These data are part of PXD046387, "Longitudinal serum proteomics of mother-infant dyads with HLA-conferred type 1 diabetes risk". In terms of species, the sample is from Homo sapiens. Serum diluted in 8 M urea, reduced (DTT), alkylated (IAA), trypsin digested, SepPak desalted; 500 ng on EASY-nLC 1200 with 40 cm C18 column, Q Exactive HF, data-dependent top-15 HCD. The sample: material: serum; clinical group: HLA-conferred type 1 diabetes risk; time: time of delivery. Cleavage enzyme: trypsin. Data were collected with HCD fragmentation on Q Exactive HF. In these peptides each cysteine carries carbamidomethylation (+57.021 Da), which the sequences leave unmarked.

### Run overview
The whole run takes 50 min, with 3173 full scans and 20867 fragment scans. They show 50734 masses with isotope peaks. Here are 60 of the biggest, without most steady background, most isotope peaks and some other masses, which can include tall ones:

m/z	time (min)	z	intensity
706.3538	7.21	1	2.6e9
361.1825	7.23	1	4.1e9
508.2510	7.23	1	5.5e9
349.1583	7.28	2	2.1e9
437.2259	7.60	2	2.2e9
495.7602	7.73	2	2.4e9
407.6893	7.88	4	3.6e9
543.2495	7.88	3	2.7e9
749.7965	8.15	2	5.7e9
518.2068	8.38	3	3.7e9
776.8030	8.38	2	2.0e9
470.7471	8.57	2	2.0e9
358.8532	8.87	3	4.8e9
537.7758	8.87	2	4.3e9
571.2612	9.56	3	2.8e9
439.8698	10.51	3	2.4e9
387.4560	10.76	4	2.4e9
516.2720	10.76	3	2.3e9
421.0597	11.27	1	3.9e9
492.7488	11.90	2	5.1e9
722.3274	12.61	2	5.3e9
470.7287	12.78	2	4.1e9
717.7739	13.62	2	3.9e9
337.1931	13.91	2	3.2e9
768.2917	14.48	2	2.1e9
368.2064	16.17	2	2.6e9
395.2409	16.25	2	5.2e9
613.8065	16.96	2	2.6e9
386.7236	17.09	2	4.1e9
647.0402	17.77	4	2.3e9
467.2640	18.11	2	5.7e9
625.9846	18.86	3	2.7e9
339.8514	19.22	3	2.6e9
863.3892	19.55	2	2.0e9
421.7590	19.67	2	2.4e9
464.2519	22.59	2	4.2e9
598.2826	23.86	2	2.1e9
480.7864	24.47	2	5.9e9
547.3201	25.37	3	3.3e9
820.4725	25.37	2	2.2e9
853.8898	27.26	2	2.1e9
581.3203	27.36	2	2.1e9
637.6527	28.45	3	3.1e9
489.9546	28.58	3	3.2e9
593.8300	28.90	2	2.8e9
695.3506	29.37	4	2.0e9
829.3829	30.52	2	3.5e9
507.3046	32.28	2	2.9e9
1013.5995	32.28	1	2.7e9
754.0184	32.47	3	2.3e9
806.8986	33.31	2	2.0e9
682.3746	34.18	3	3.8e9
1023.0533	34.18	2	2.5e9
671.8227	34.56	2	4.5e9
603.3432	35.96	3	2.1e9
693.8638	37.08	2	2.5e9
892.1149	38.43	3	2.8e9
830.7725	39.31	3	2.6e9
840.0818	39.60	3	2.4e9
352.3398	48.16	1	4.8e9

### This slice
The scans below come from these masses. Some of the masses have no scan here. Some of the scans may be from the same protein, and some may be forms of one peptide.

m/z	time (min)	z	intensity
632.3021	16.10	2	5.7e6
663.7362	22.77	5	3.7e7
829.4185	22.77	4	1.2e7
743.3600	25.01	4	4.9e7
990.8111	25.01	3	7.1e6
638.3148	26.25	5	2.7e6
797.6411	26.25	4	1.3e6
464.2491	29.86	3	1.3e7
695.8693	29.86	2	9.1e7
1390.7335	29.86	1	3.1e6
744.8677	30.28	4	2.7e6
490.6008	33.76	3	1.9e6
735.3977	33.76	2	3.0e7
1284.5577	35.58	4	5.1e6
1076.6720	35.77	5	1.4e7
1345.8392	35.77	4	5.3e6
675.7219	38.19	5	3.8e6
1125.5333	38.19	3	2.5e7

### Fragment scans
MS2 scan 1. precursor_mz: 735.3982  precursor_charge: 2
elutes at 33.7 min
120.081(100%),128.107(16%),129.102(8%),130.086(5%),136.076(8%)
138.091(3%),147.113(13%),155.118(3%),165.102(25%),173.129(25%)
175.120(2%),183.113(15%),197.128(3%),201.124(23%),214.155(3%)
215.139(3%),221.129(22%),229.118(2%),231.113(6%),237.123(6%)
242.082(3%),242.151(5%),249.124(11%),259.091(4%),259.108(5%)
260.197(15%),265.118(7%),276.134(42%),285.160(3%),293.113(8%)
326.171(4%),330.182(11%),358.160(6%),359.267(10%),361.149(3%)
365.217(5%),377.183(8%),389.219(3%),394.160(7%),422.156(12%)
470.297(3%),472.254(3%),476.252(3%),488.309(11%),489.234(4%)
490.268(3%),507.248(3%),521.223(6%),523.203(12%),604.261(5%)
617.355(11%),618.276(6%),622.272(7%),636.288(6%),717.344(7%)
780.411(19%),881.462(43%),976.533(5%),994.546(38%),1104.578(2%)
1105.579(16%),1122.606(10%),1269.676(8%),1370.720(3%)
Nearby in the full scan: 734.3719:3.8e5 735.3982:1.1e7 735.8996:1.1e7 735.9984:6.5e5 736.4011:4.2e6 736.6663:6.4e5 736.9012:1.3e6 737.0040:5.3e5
Peptide: VTFQLTYEEVLK, very high
Ion assignments: imm. F 120.081 | y7 881.462 | int(FQ) 276.134 | y8 994.546 | a2 173.129 | b2 201.124 | int(TF-CO) 221.129 | y6 780.411 | y9-NH3 1105.579 | b2-H2O 183.113 | y2 260.197 | y1 147.113 | int(TYEE) 523.203 | int(YEE) 422.156 | y4 488.309 | y5 617.355 | b3-H2O 330.182 | int(TF) 249.124 | y9 1122.606 | y3 359.267 | imm. Y 136.076 | int(TFQ) 377.183 | y1-H2O 129.102 | y10 1269.676 | int(YE) 293.113 | int(TY) 265.118 | int(TYE) 394.160 | int(YEEV) 521.223 | int(EEV) 358.160 | int(TY-CO) 237.123 | int(TF-H2O) 231.113 | int(QL) 242.151 | y1-NH3 130.086 | y8-H2O 976.533 | int(EE) 259.091 | y4-H2O 470.297 | int(QL-CO) 214.155 | b4 476.252 | int(TFQL) 490.268 | int(LT) 215.139 | int(LT-H2O) 197.128 | int(FQL) 389.219 | y11 1370.720 | int(LTYE) 507.248 | int(EV) 229.118

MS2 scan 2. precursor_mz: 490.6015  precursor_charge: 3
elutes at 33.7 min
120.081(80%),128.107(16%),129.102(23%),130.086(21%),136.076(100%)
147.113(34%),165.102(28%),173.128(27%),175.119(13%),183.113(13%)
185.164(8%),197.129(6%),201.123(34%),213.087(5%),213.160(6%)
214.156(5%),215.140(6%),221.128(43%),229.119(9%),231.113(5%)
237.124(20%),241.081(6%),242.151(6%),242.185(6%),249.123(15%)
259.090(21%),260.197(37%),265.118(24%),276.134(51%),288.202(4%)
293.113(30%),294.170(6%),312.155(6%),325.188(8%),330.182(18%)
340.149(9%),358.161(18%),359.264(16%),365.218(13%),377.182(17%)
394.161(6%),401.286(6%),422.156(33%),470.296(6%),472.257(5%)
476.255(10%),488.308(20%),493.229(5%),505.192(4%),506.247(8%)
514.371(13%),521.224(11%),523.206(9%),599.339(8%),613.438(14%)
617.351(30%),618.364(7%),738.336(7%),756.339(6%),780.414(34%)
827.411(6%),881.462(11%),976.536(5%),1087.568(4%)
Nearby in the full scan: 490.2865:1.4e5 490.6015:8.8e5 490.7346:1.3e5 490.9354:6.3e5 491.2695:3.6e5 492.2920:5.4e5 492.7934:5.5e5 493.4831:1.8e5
Same neutral mass as scan 1, at another charge and at about the same time. Shared peaks include scan 1's b4, y1, y2, y3, y4, y5, y6 and y7.
Peptide: VTFQLTYEEVLK, very high
Ion assignments: imm. Y 136.076 | imm. F 120.081 | int(FQ) 276.134 | int(TF-CO) 221.128 | y2 260.197 | b2 201.123 | y6 780.414 | y1 147.113 | int(YEE) 422.156 | int(YE) 293.113 | y5 617.351 | a2 173.128 | int(TY) 265.118 | y1-H2O 129.102 | y1-NH3 130.086 | y4 488.308 | int(TY-CO) 237.124 | b3-H2O 330.182 | int(EEV) 358.161 | int(TFQ) 377.182 | y3 359.264 | int(TF) 249.123 | b2-H2O 183.113 | y7 881.462 | int(YEEV) 521.224 | b4 476.255 | int(TYEE) 523.206 | int(EEV-H2O) 340.149 | int(EV) 229.119 | int(VL-CO) 185.164 | y5-H2O 599.339 | int(VL) 213.160 | int(TYE) 394.161 | int(LT) 215.140 | int(LT-H2O) 197.129 | y2-H2O 242.185 | int(QL) 242.151 | y4-H2O 470.296 | y8-H2O 976.536 | int(QL-CO) 214.156 | int(TF-H2O) 231.113

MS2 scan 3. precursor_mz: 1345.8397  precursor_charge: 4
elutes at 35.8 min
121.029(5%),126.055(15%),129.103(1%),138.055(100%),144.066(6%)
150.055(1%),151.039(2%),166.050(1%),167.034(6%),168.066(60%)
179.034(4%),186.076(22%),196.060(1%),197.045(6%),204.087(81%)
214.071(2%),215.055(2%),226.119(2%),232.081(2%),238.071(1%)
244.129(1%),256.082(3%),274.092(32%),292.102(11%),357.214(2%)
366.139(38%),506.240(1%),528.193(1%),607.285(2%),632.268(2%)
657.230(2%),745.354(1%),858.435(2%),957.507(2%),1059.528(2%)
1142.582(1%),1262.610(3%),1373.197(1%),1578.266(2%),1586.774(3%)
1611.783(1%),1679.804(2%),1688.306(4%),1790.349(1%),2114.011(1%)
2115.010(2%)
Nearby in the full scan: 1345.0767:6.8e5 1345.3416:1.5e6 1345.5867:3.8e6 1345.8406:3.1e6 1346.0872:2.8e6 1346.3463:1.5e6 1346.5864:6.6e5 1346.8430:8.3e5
Peptide: DKICDLLVANNHFAHFFAPQNLTNMNK with an N-glycan of about 2206 Da, composition not settled, taking the precursor as the M+2 isotope peak, high
Ion assignments: HexNAc fragment 138.055 | HexNAc 204.087 | HexNAc-2H2O 168.066 | HexHexNAc 366.139 | NeuAc-H2O 274.092 | HexNAc-H2O 186.076 | NeuAc 292.102 | HexNAc fragment 144.066 | Y1 2+ 1688.306 | Y0 2+ 1586.774 | y22-NH3 2+ 1262.610 | HexHexNAcNeuAc 657.230 | b8 957.507 | b7 858.435 | y5 607.285 | b5 632.268 | b18 M+1 2115.010 | y9 1059.528 | b3 357.214 | b2-H2O 226.119 | b14 1611.783 | y4 506.240 | b2 244.129 | b10 1142.582 | Hex2HexNAc 528.193 | b18 2114.011 | y1-H2O 129.103 | b6 745.354

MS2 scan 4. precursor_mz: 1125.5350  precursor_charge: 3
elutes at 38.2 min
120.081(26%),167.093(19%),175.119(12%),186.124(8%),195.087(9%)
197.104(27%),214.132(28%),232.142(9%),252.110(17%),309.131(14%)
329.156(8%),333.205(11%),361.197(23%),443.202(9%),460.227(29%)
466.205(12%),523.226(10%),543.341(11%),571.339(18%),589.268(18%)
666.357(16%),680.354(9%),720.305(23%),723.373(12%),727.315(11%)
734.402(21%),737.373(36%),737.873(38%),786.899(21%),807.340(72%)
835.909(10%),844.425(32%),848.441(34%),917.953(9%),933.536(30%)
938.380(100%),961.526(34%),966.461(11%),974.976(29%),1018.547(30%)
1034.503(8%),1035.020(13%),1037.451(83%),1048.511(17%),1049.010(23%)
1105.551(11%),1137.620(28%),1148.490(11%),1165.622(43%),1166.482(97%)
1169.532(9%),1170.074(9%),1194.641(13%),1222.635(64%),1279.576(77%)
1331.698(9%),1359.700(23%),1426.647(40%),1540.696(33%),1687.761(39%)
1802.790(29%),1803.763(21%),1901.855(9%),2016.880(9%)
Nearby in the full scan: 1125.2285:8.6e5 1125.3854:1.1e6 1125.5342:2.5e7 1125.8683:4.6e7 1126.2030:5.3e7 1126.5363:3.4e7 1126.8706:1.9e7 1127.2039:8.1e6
Peptide: GRFPLYNLGFGHNVDFNFLEVMSMENNGR, very high
Ion assignments: y8 938.380 | y10 1166.482 | y9 1037.451 | y11 1279.576 | y7 807.340 | b11 1222.635 | b10 1165.622 | y12 1426.647 | y14 1687.761 | b13 2+ M+1 737.873 | b13 2+ 737.373 | b8 961.526 | b7 848.441 | y13 1540.696 | b15 2+ 844.425 | a8 933.536 | b9 1018.547 | b17 2+ 974.976 | y15 1802.790 | y4 460.227 | a10 1137.620 | b2 214.132 | b2-NH3 197.104 | imm. F 120.081 | b3 361.197 | b18 2+ M+1 1049.010 | b12 1359.700 | y6 720.305 | b6 734.402 | b14 2+ 786.899 | int(GH-CO) 167.093 | b5 571.339 | y5 589.268 | int(HN) 252.110 | b18 2+ 1048.511 | int(GHN) 309.131 | a11 1194.641 | int(HNVD) 466.205 | y1 175.119 | y10-H2O 1148.490 | a3 333.205 | a5 543.341 | b17-NH3 2+ 966.461 | b15-NH3 2+ 835.909 | int(GH) 195.087 | a12 1331.698 | b12 2+ 680.354 | b16 2+ 917.953 | y4-NH3 443.202 | y16 1901.855 | y2 232.142 | y3-NH3 329.156

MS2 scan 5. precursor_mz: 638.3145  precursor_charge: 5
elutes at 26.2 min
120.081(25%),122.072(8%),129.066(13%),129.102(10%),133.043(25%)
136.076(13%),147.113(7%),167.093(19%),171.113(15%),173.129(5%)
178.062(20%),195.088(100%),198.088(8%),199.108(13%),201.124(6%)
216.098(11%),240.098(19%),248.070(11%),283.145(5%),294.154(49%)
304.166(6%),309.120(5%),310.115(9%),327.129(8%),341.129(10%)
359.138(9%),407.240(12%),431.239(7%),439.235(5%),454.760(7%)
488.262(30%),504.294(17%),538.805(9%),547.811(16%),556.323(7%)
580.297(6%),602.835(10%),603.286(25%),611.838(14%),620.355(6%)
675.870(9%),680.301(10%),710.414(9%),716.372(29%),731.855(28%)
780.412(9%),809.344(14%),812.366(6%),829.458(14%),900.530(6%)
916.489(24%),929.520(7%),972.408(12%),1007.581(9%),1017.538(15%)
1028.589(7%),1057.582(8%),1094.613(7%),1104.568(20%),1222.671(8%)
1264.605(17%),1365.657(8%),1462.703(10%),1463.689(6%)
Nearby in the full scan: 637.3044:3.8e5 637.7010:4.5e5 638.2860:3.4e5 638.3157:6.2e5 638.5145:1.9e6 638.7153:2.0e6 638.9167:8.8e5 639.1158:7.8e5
Peptide: GHVLFRPTVSQQQSCPTCSTSLLN(deam)GHFK, very high
Ion assignments: b2 195.088 | b3 294.154 | y4 488.262 | y6 716.372 | y13 2+ 731.855 | y5 603.286 | imm. F 120.081 | imm. C(cam) 133.043 | y8 916.489 | y10 1104.568 | a2 167.093 | b9 2+ 504.294 | y11 1264.605 | b10 2+ 547.811 | y9 1017.538 | int(PT-CO) 171.113 | b11 2+ 611.838 | y7 829.458 | int(PT) 199.108 | b4 407.240 | int(SQ) 216.098 | int(SC) 248.070 | b11-H2O 2+ 602.835 | y1-H2O 129.102 | int(CPT-H2O) 341.129 | y13 1462.703 | b12 2+ 675.870 | int(CPT) 359.138 | int(N(deam)GH) 310.115 | b9 1007.581 | b10-H2O 2+ 538.805 | b6 710.414 | y12 1365.657 | b11 1222.671 | int(SQ-H2O) 198.088 | b10 1094.613 | y1 147.113 | b8 2+ 454.760 | y3 431.239 | int(TV) 201.124 | int(TV-CO) 173.129

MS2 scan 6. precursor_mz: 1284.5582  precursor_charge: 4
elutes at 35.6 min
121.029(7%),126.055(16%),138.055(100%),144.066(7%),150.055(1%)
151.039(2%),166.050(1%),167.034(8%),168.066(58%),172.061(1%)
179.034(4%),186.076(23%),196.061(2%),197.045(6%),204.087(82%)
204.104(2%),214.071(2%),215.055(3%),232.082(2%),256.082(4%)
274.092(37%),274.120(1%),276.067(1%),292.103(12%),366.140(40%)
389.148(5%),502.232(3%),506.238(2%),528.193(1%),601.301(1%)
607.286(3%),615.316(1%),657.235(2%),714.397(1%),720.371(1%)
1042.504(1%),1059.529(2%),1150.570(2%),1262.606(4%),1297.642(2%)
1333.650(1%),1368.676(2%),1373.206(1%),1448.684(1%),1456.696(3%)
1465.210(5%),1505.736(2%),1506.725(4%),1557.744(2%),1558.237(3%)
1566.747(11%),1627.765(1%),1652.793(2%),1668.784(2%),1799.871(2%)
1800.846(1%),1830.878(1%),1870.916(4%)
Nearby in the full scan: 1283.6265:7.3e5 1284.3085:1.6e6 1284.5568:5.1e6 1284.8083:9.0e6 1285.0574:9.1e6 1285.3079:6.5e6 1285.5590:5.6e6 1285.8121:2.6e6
Peptide: ICDLLVANNHFAHFFAPQN(HexNAc4Hex5NeuAc2)LTNMNK selected as M+1, high
Ion assignments: HexNAc fragment 138.055 | HexNAc 204.087 | HexNAc-2H2O 168.066 | HexHexNAc 366.140 | NeuAc-H2O 274.092 | HexNAc-H2O 186.076 | NeuAc 292.103 | Y1 2+ 1566.747 | HexNAc fragment 144.066 | b3 389.148 | Y0 2+ 1465.210 | b16 1870.916 | b4 502.232 | y5 607.286 | b12 1368.676 | HexHexNAcNeuAc 657.235 | y4 506.238 | b15 1799.871 | y9 1059.529 | b13 1505.736 | b11 1297.642 | b14 1652.793 | b10 1150.570 | y9-NH3 1042.504 | Hex2HexNAc 528.193 | b2 274.120 | y6 720.371 | b5 615.316 | b6 714.397 | int(CD) 276.067

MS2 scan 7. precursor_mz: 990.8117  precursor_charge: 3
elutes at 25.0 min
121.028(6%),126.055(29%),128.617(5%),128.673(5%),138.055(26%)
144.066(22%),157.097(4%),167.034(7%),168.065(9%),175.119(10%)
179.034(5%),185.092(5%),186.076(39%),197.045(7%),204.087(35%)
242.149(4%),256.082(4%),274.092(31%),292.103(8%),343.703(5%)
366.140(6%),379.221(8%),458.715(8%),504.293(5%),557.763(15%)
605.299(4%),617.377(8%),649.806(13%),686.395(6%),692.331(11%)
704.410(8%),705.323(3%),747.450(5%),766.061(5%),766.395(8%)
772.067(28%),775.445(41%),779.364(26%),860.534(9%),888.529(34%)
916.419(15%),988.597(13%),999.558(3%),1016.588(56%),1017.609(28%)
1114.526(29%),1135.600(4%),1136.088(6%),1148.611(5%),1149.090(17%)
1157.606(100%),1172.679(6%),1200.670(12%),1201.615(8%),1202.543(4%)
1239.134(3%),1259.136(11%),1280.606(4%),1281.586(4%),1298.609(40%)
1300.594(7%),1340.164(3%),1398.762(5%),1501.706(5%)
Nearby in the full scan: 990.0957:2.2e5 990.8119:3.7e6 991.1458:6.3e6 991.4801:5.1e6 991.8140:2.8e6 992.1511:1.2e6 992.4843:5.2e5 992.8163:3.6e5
Peptide: RTFVLSALQPSPTHSSSNTQR with O-linked sugar of composition HexNAc1Hex1NeuAc1 (+656.228 Da); the site is not settled, high
Ion assignments: Y0 2+ 1157.606 | b9 1016.588 | b7 775.445 | y12 1298.609 | HexNAc-H2O 186.076 | HexNAc 204.087 | b8 888.529 | NeuAc-H2O 274.092 | y10 1114.526 | Y0 3+ 772.067 | HexNAc fragment 138.055 | y7 779.364 | HexNAc fragment 144.066 | y10 2+ 557.763 | y8 916.419 | y12 2+ 649.806 | a9 988.597 | b11 1200.670 | y6 692.331 | Y1 2+ 1259.136 | y1 175.119 | HexNAc-2H2O 168.065 | a8 860.534 | y8 2+ 458.715 | b7-H2O 2+ 379.221 | NeuAc 292.103 | b5 617.377 | b6 704.410 | HexHexNAc 366.140 | b6-H2O 686.395 | a11 1172.679 | b6-H2O 2+ 343.703 | b4 504.293 | int(PS) 185.092 | b13 1398.762 | a7 747.450 | y12-NH3 1281.586 | y12-H2O 1280.606 | int(LQ) 242.149 | y5 605.299 | int(PS-CO) 157.097 | b9-NH3 999.558 | y13-NH3 2+ 705.323

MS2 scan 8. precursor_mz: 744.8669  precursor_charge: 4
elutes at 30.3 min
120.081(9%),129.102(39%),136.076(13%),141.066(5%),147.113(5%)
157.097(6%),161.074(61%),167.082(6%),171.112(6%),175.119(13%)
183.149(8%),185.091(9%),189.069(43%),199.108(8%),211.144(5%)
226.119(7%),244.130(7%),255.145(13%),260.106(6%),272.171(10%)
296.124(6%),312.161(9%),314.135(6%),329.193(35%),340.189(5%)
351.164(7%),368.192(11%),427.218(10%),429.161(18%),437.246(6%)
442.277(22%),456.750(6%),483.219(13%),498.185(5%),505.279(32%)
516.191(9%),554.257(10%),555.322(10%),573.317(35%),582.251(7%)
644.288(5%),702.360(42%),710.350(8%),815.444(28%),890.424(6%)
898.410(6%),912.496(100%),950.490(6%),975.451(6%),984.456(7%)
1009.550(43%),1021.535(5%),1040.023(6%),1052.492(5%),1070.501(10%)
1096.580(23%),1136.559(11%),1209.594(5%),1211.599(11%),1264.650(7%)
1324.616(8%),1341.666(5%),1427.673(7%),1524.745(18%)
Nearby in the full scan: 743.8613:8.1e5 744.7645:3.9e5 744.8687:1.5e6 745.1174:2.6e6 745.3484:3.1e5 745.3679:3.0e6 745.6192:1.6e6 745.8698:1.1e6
Peptide: GMADQD(-h2o)GLKPTIDKPSEDSPPLEMLGPR, low; or GMAD(-h2o)QDGLKPTIDKPSEDSPPLEMLGPR, low
Same sequence; the site is what is uncertain.
Ion assignments, assuming the first: y8 912.496 | a2 161.074 | b2 189.069 | y9 1009.550 | y6 702.360 | y5 573.317 | y3 329.193 | y9 2+ 505.279 | y7 815.444 | y10 1096.580 | y4 442.277 | int(PSED) 429.161 | y14 1524.745 | y2-NH3 255.145 | y1 175.119 | y11 1211.599 | int(PTID) 427.218 | y2 272.171 | int(PS) 185.091 | int(PSEDS) 516.191 | int(PL-CO) 183.149 | b13 1324.616 | int(PT) 199.108 | b19 2+ 984.456 | y13 1427.673 | int(DK) 244.130 | int(PSE-H2O) 296.124 | y19 2+ 1040.023 | b9 898.410 | b3 260.106 | y8 2+ 456.750 | b19-H2O 2+ 975.451 | int(PS-H2O) 167.082 | int(PSE) 314.135 | int(PS-CO) 157.097 | int(GL) 171.112 | int(PLE) 340.189 | int(PL) 211.144 | b12 1209.594

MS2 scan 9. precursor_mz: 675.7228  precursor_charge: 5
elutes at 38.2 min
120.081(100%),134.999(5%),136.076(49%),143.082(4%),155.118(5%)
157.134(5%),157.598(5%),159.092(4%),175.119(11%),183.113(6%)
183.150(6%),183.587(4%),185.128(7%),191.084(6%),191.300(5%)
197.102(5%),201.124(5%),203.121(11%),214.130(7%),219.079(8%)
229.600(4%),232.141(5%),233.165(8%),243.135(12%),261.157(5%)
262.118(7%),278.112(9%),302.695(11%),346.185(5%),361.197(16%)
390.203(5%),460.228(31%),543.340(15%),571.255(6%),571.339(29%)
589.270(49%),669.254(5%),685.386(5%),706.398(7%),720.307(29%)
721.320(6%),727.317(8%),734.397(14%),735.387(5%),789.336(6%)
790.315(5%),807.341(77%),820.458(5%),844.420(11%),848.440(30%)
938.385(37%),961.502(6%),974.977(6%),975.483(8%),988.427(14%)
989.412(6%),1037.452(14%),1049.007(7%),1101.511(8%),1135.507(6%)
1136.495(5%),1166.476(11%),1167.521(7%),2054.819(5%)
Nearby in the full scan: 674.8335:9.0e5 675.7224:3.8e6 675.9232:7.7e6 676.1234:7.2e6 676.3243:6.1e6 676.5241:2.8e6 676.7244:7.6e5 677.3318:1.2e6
Same neutral mass as scan 4, in a different charge state and at about the same time. The peaks in common include scan 4's y1, y2, y4, y5, y6, y7, y8 and y9.
Peptide: GRFPLYNLGFGHNVDFNFLEVMSMENNGR, very high
Ion assignments: imm. F 120.081 | y7 807.341 | imm. Y 136.076 | y5 589.270 | y8 938.385 | y4 460.228 | b7 848.440 | b5 571.339 | y6 720.307 | b3 361.197 | a5 543.340 | y9 1037.452 | b6 734.397 | int(LE) 243.135 | b15 2+ 844.420 | y1 175.119 | int(YN) 278.112 | b17 2+ M+1 975.483 | int(MS) 219.079 | b2 214.130 | int(FN) 262.118 | int(MS-CO) 191.084 | b17 2+ 974.977 | y5-H2O 571.255 | y7-H2O 789.336 | y2 232.141 | y3 346.185 | y7-NH3 790.315 | int(FLE) 390.203 | b2-NH3 197.102

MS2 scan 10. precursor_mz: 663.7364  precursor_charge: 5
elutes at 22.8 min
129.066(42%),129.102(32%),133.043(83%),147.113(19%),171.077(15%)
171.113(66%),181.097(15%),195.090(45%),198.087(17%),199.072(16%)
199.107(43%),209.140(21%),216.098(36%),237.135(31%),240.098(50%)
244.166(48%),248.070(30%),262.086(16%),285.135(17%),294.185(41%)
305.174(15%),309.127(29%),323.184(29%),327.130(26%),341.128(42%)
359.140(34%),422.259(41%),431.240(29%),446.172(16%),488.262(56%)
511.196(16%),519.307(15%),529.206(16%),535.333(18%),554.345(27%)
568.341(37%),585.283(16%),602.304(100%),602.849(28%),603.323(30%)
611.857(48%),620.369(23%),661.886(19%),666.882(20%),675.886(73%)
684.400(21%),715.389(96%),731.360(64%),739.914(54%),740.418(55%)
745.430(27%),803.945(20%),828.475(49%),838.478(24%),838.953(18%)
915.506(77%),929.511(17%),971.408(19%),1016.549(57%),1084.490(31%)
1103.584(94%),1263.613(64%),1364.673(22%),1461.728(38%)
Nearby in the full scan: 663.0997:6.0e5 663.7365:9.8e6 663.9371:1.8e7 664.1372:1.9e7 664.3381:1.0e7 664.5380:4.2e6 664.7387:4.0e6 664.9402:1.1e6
Against scan 5, the neutral mass is about 127.11 Da heavier. Recurring here: that scan's y1, y3 and y4.
Peptide: KGHVLFRPTVSQQQSCPTCSTSLLNGHFK, very high
Ion assignments: y5 602.304 | y6 715.389 | y10 1103.584 | imm. C(cam) 133.043 | y8 915.506 | b12 2+ 675.886 | int(PT-CO) 171.113 | y13 2+ 731.360 | y11 1263.613 | y9 1016.549 | y4 488.262 | b13 2+ M+1 740.418 | b13 2+ 739.914 | y7 828.475 | b11 2+ 611.857 | int(GH) 195.090 | int(PT) 199.107 | int(CPT-H2O) 341.128 | y2 294.185 | y13 1461.728 | b10 2+ 568.341 | int(SQ) 216.098 | int(CPT) 359.140 | y1-H2O 129.102 | int(HV) 237.135 | int(SC) 248.070 | y3 431.240 | b3 323.184 | b11-H2O 2+ 602.849 | y12 1364.673 | int(HV-CO) 209.140 | b14 2+ 803.945 | b12-H2O 2+ 666.882 | y1 147.113 | b15-NH3 2+ 838.953 | b5 535.333 | int(SQ-H2O) 198.087 | int(HF) 285.135 | y5-NH3 585.283 | int(SCPT) 446.172 | int(TC) 262.086 | int(PT-H2O) 181.097 | b3-H2O 305.174

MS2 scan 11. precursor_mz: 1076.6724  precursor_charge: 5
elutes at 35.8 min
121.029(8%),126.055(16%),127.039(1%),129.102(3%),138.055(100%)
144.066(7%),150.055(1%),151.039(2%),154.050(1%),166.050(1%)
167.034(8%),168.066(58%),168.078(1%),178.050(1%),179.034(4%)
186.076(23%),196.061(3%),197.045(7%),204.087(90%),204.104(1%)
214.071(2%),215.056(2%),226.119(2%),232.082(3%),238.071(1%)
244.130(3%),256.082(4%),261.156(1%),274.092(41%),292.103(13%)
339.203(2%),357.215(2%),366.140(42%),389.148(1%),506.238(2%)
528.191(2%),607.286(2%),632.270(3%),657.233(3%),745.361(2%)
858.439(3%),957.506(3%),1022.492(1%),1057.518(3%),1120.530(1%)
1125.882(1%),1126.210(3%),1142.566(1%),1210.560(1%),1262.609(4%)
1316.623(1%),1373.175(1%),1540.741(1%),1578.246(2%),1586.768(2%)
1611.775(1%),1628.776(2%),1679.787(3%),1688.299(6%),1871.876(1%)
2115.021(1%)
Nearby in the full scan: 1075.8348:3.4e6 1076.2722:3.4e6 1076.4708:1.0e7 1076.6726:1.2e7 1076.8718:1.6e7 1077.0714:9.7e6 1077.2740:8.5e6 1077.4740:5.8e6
Peptide: DKICDLLVANNHFAHFFAPQN(HexNAc4Hex5NeuAc2)LTNMNK selected as M+2, high
Ion assignments: HexNAc fragment 138.055 | HexNAc 204.087 | HexNAc-2H2O 168.066 | HexHexNAc 366.140 | NeuAc-H2O 274.092 | HexNAc-H2O 186.076 | NeuAc 292.103 | HexNAc fragment 144.066 | Y1 2+ 1688.299 | y22-NH3 2+ 1262.609 | Y1 3+ M+1 1126.210 | HexHexNAcNeuAc 657.233 | b8 957.506 | b7 858.439 | b5 632.270 | y1-H2O 129.102 | b2 244.130 | b18 2+ 1057.518 | b3 357.215 | b2-H2O 226.119 | y5 607.286 | Y0 2+ 1586.768 | Hex2HexNAc 528.191 | y4 506.238 | b6 745.361 | b3-H2O 339.203 | Y1 3+ 1125.882 | y2 261.156 | b10 1142.566 | b14 1611.775 | int(ICD) 389.148 | b13 1540.741

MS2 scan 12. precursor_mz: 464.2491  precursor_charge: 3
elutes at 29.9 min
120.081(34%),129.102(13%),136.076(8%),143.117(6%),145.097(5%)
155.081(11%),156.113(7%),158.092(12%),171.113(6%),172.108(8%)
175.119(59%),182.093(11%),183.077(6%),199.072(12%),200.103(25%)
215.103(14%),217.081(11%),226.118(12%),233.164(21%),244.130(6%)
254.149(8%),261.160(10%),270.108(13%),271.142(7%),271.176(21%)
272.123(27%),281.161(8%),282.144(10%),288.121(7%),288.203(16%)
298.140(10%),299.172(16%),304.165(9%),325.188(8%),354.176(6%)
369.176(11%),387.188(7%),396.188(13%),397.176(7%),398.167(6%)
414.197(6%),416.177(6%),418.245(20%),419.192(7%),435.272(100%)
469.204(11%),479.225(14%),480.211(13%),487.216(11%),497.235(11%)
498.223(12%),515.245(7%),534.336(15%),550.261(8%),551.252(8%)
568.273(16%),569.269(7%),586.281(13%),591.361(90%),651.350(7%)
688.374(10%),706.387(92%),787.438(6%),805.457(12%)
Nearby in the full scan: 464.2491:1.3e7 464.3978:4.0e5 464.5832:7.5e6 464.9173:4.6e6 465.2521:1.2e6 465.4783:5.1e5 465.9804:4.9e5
Peptide: QAVDTAVDGVFIR, very high
Ion assignments: y3 435.272 | y6 706.387 | y5 591.361 | y1 175.119 | imm. F 120.081 | int(VDG) 272.123 | b2 200.103 | a3 271.176 | int(FI-CO) 233.164 | y3-NH3 418.245 | y2 288.203 | b6-H2O 568.273 | b3 299.172 | y4 534.336 | int(VD) 215.103 | b4-H2O 396.188 | int(DTA-H2O) 270.108 | b6 586.281 | y7 805.457 | b5-NH3 498.223 | int(DT-H2O) 199.072 | y1-NH3 158.092 | b5-H2O 497.235 | int(DT) 217.081 | b2-H2O 182.093 | y6-H2O 688.374 | int(FI) 261.160 | b3-NH3 282.144 | int(GVF) 304.165 | b3-H2O 281.161 | a2 172.108 | int(DTA) 288.121 | b4-NH3 397.176 | b5 515.245 | int(AVDT) 387.188 | int(DGVF) 419.192 | int(AV-CO) 143.117 | b4 414.197 | int(AV) 171.113 | y7-H2O 787.438 | b2-NH3 183.077

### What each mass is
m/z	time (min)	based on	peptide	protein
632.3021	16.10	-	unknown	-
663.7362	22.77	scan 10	KGHVLFRPTVSQQQSCPTCSTSLLNGHFK	ITIH1
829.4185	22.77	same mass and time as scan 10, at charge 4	KGHVLFRPTVSQQQSCPTCSTSLLNGHFK	ITIH1
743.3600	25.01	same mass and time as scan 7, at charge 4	RTFVLSALQPSPTHSSSNTQR + O-linked sugar of composition HexNAc1Hex1NeuAc1 (+656.228 Da) (site open)	ITIH1
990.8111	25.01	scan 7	RTFVLSALQPSPTHSSSNTQR plus O-linked sugar of composition HexNAc1Hex1NeuAc1 (+656.228 Da), site not determined	ITIH1
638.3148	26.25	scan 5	GHVLFRPTVSQQQSCPTCSTSLLN(deam)GHFK	ITIH1
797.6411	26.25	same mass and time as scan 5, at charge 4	GHVLFRPTVSQQQSCPTCSTSLLN(deam)GHFK	ITIH1
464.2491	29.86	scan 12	QAVDTAVDGVFIR	ITIH1
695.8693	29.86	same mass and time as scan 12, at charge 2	QAVDTAVDGVFIR	ITIH1
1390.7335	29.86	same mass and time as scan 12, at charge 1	QAVDTAVDGVFIR	ITIH1
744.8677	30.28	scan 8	GMADQD(-h2o)GLKPTIDKPSEDSPPLEMLGPR (site uncertain)	ITIH1
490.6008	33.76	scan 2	VTFQLTYEEVLK	ITIH1
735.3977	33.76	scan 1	VTFQLTYEEVLK	ITIH1
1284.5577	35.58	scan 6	ICDLLVANNHFAHFFAPQN(HexNAc4Hex5NeuAc2)LTNMNK selected as M+1	ITIH1
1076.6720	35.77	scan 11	DKICDLLVANNHFAHFFAPQN(HexNAc4Hex5NeuAc2)LTNMNK selected as M+2	ITIH1
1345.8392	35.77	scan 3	DKICDLLVANNHFAHFFAPQNLTNMNK carrying about 2206 Da of N-glycan of unsettled composition, taking the precursor as the M+2 isotope peak	ITIH1
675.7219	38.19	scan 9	GRFPLYNLGFGHNVDFNFLEVMSMENNGR	ITIH1
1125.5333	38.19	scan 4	GRFPLYNLGFGHNVDFNFLEVMSMENNGR	ITIH1

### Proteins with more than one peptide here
- Scans 1, 2, 3, 4, 5, 6, 7, 8, 9, 10, 11 and 12: 9 peptides of Inter-alpha-trypsin inhibitor heavy chain H1 (ITIH1, P19827). These scans cover residues 42-54, 158-169, 229-257, 265-291, 426-454 and 613-661 of its 911 residues.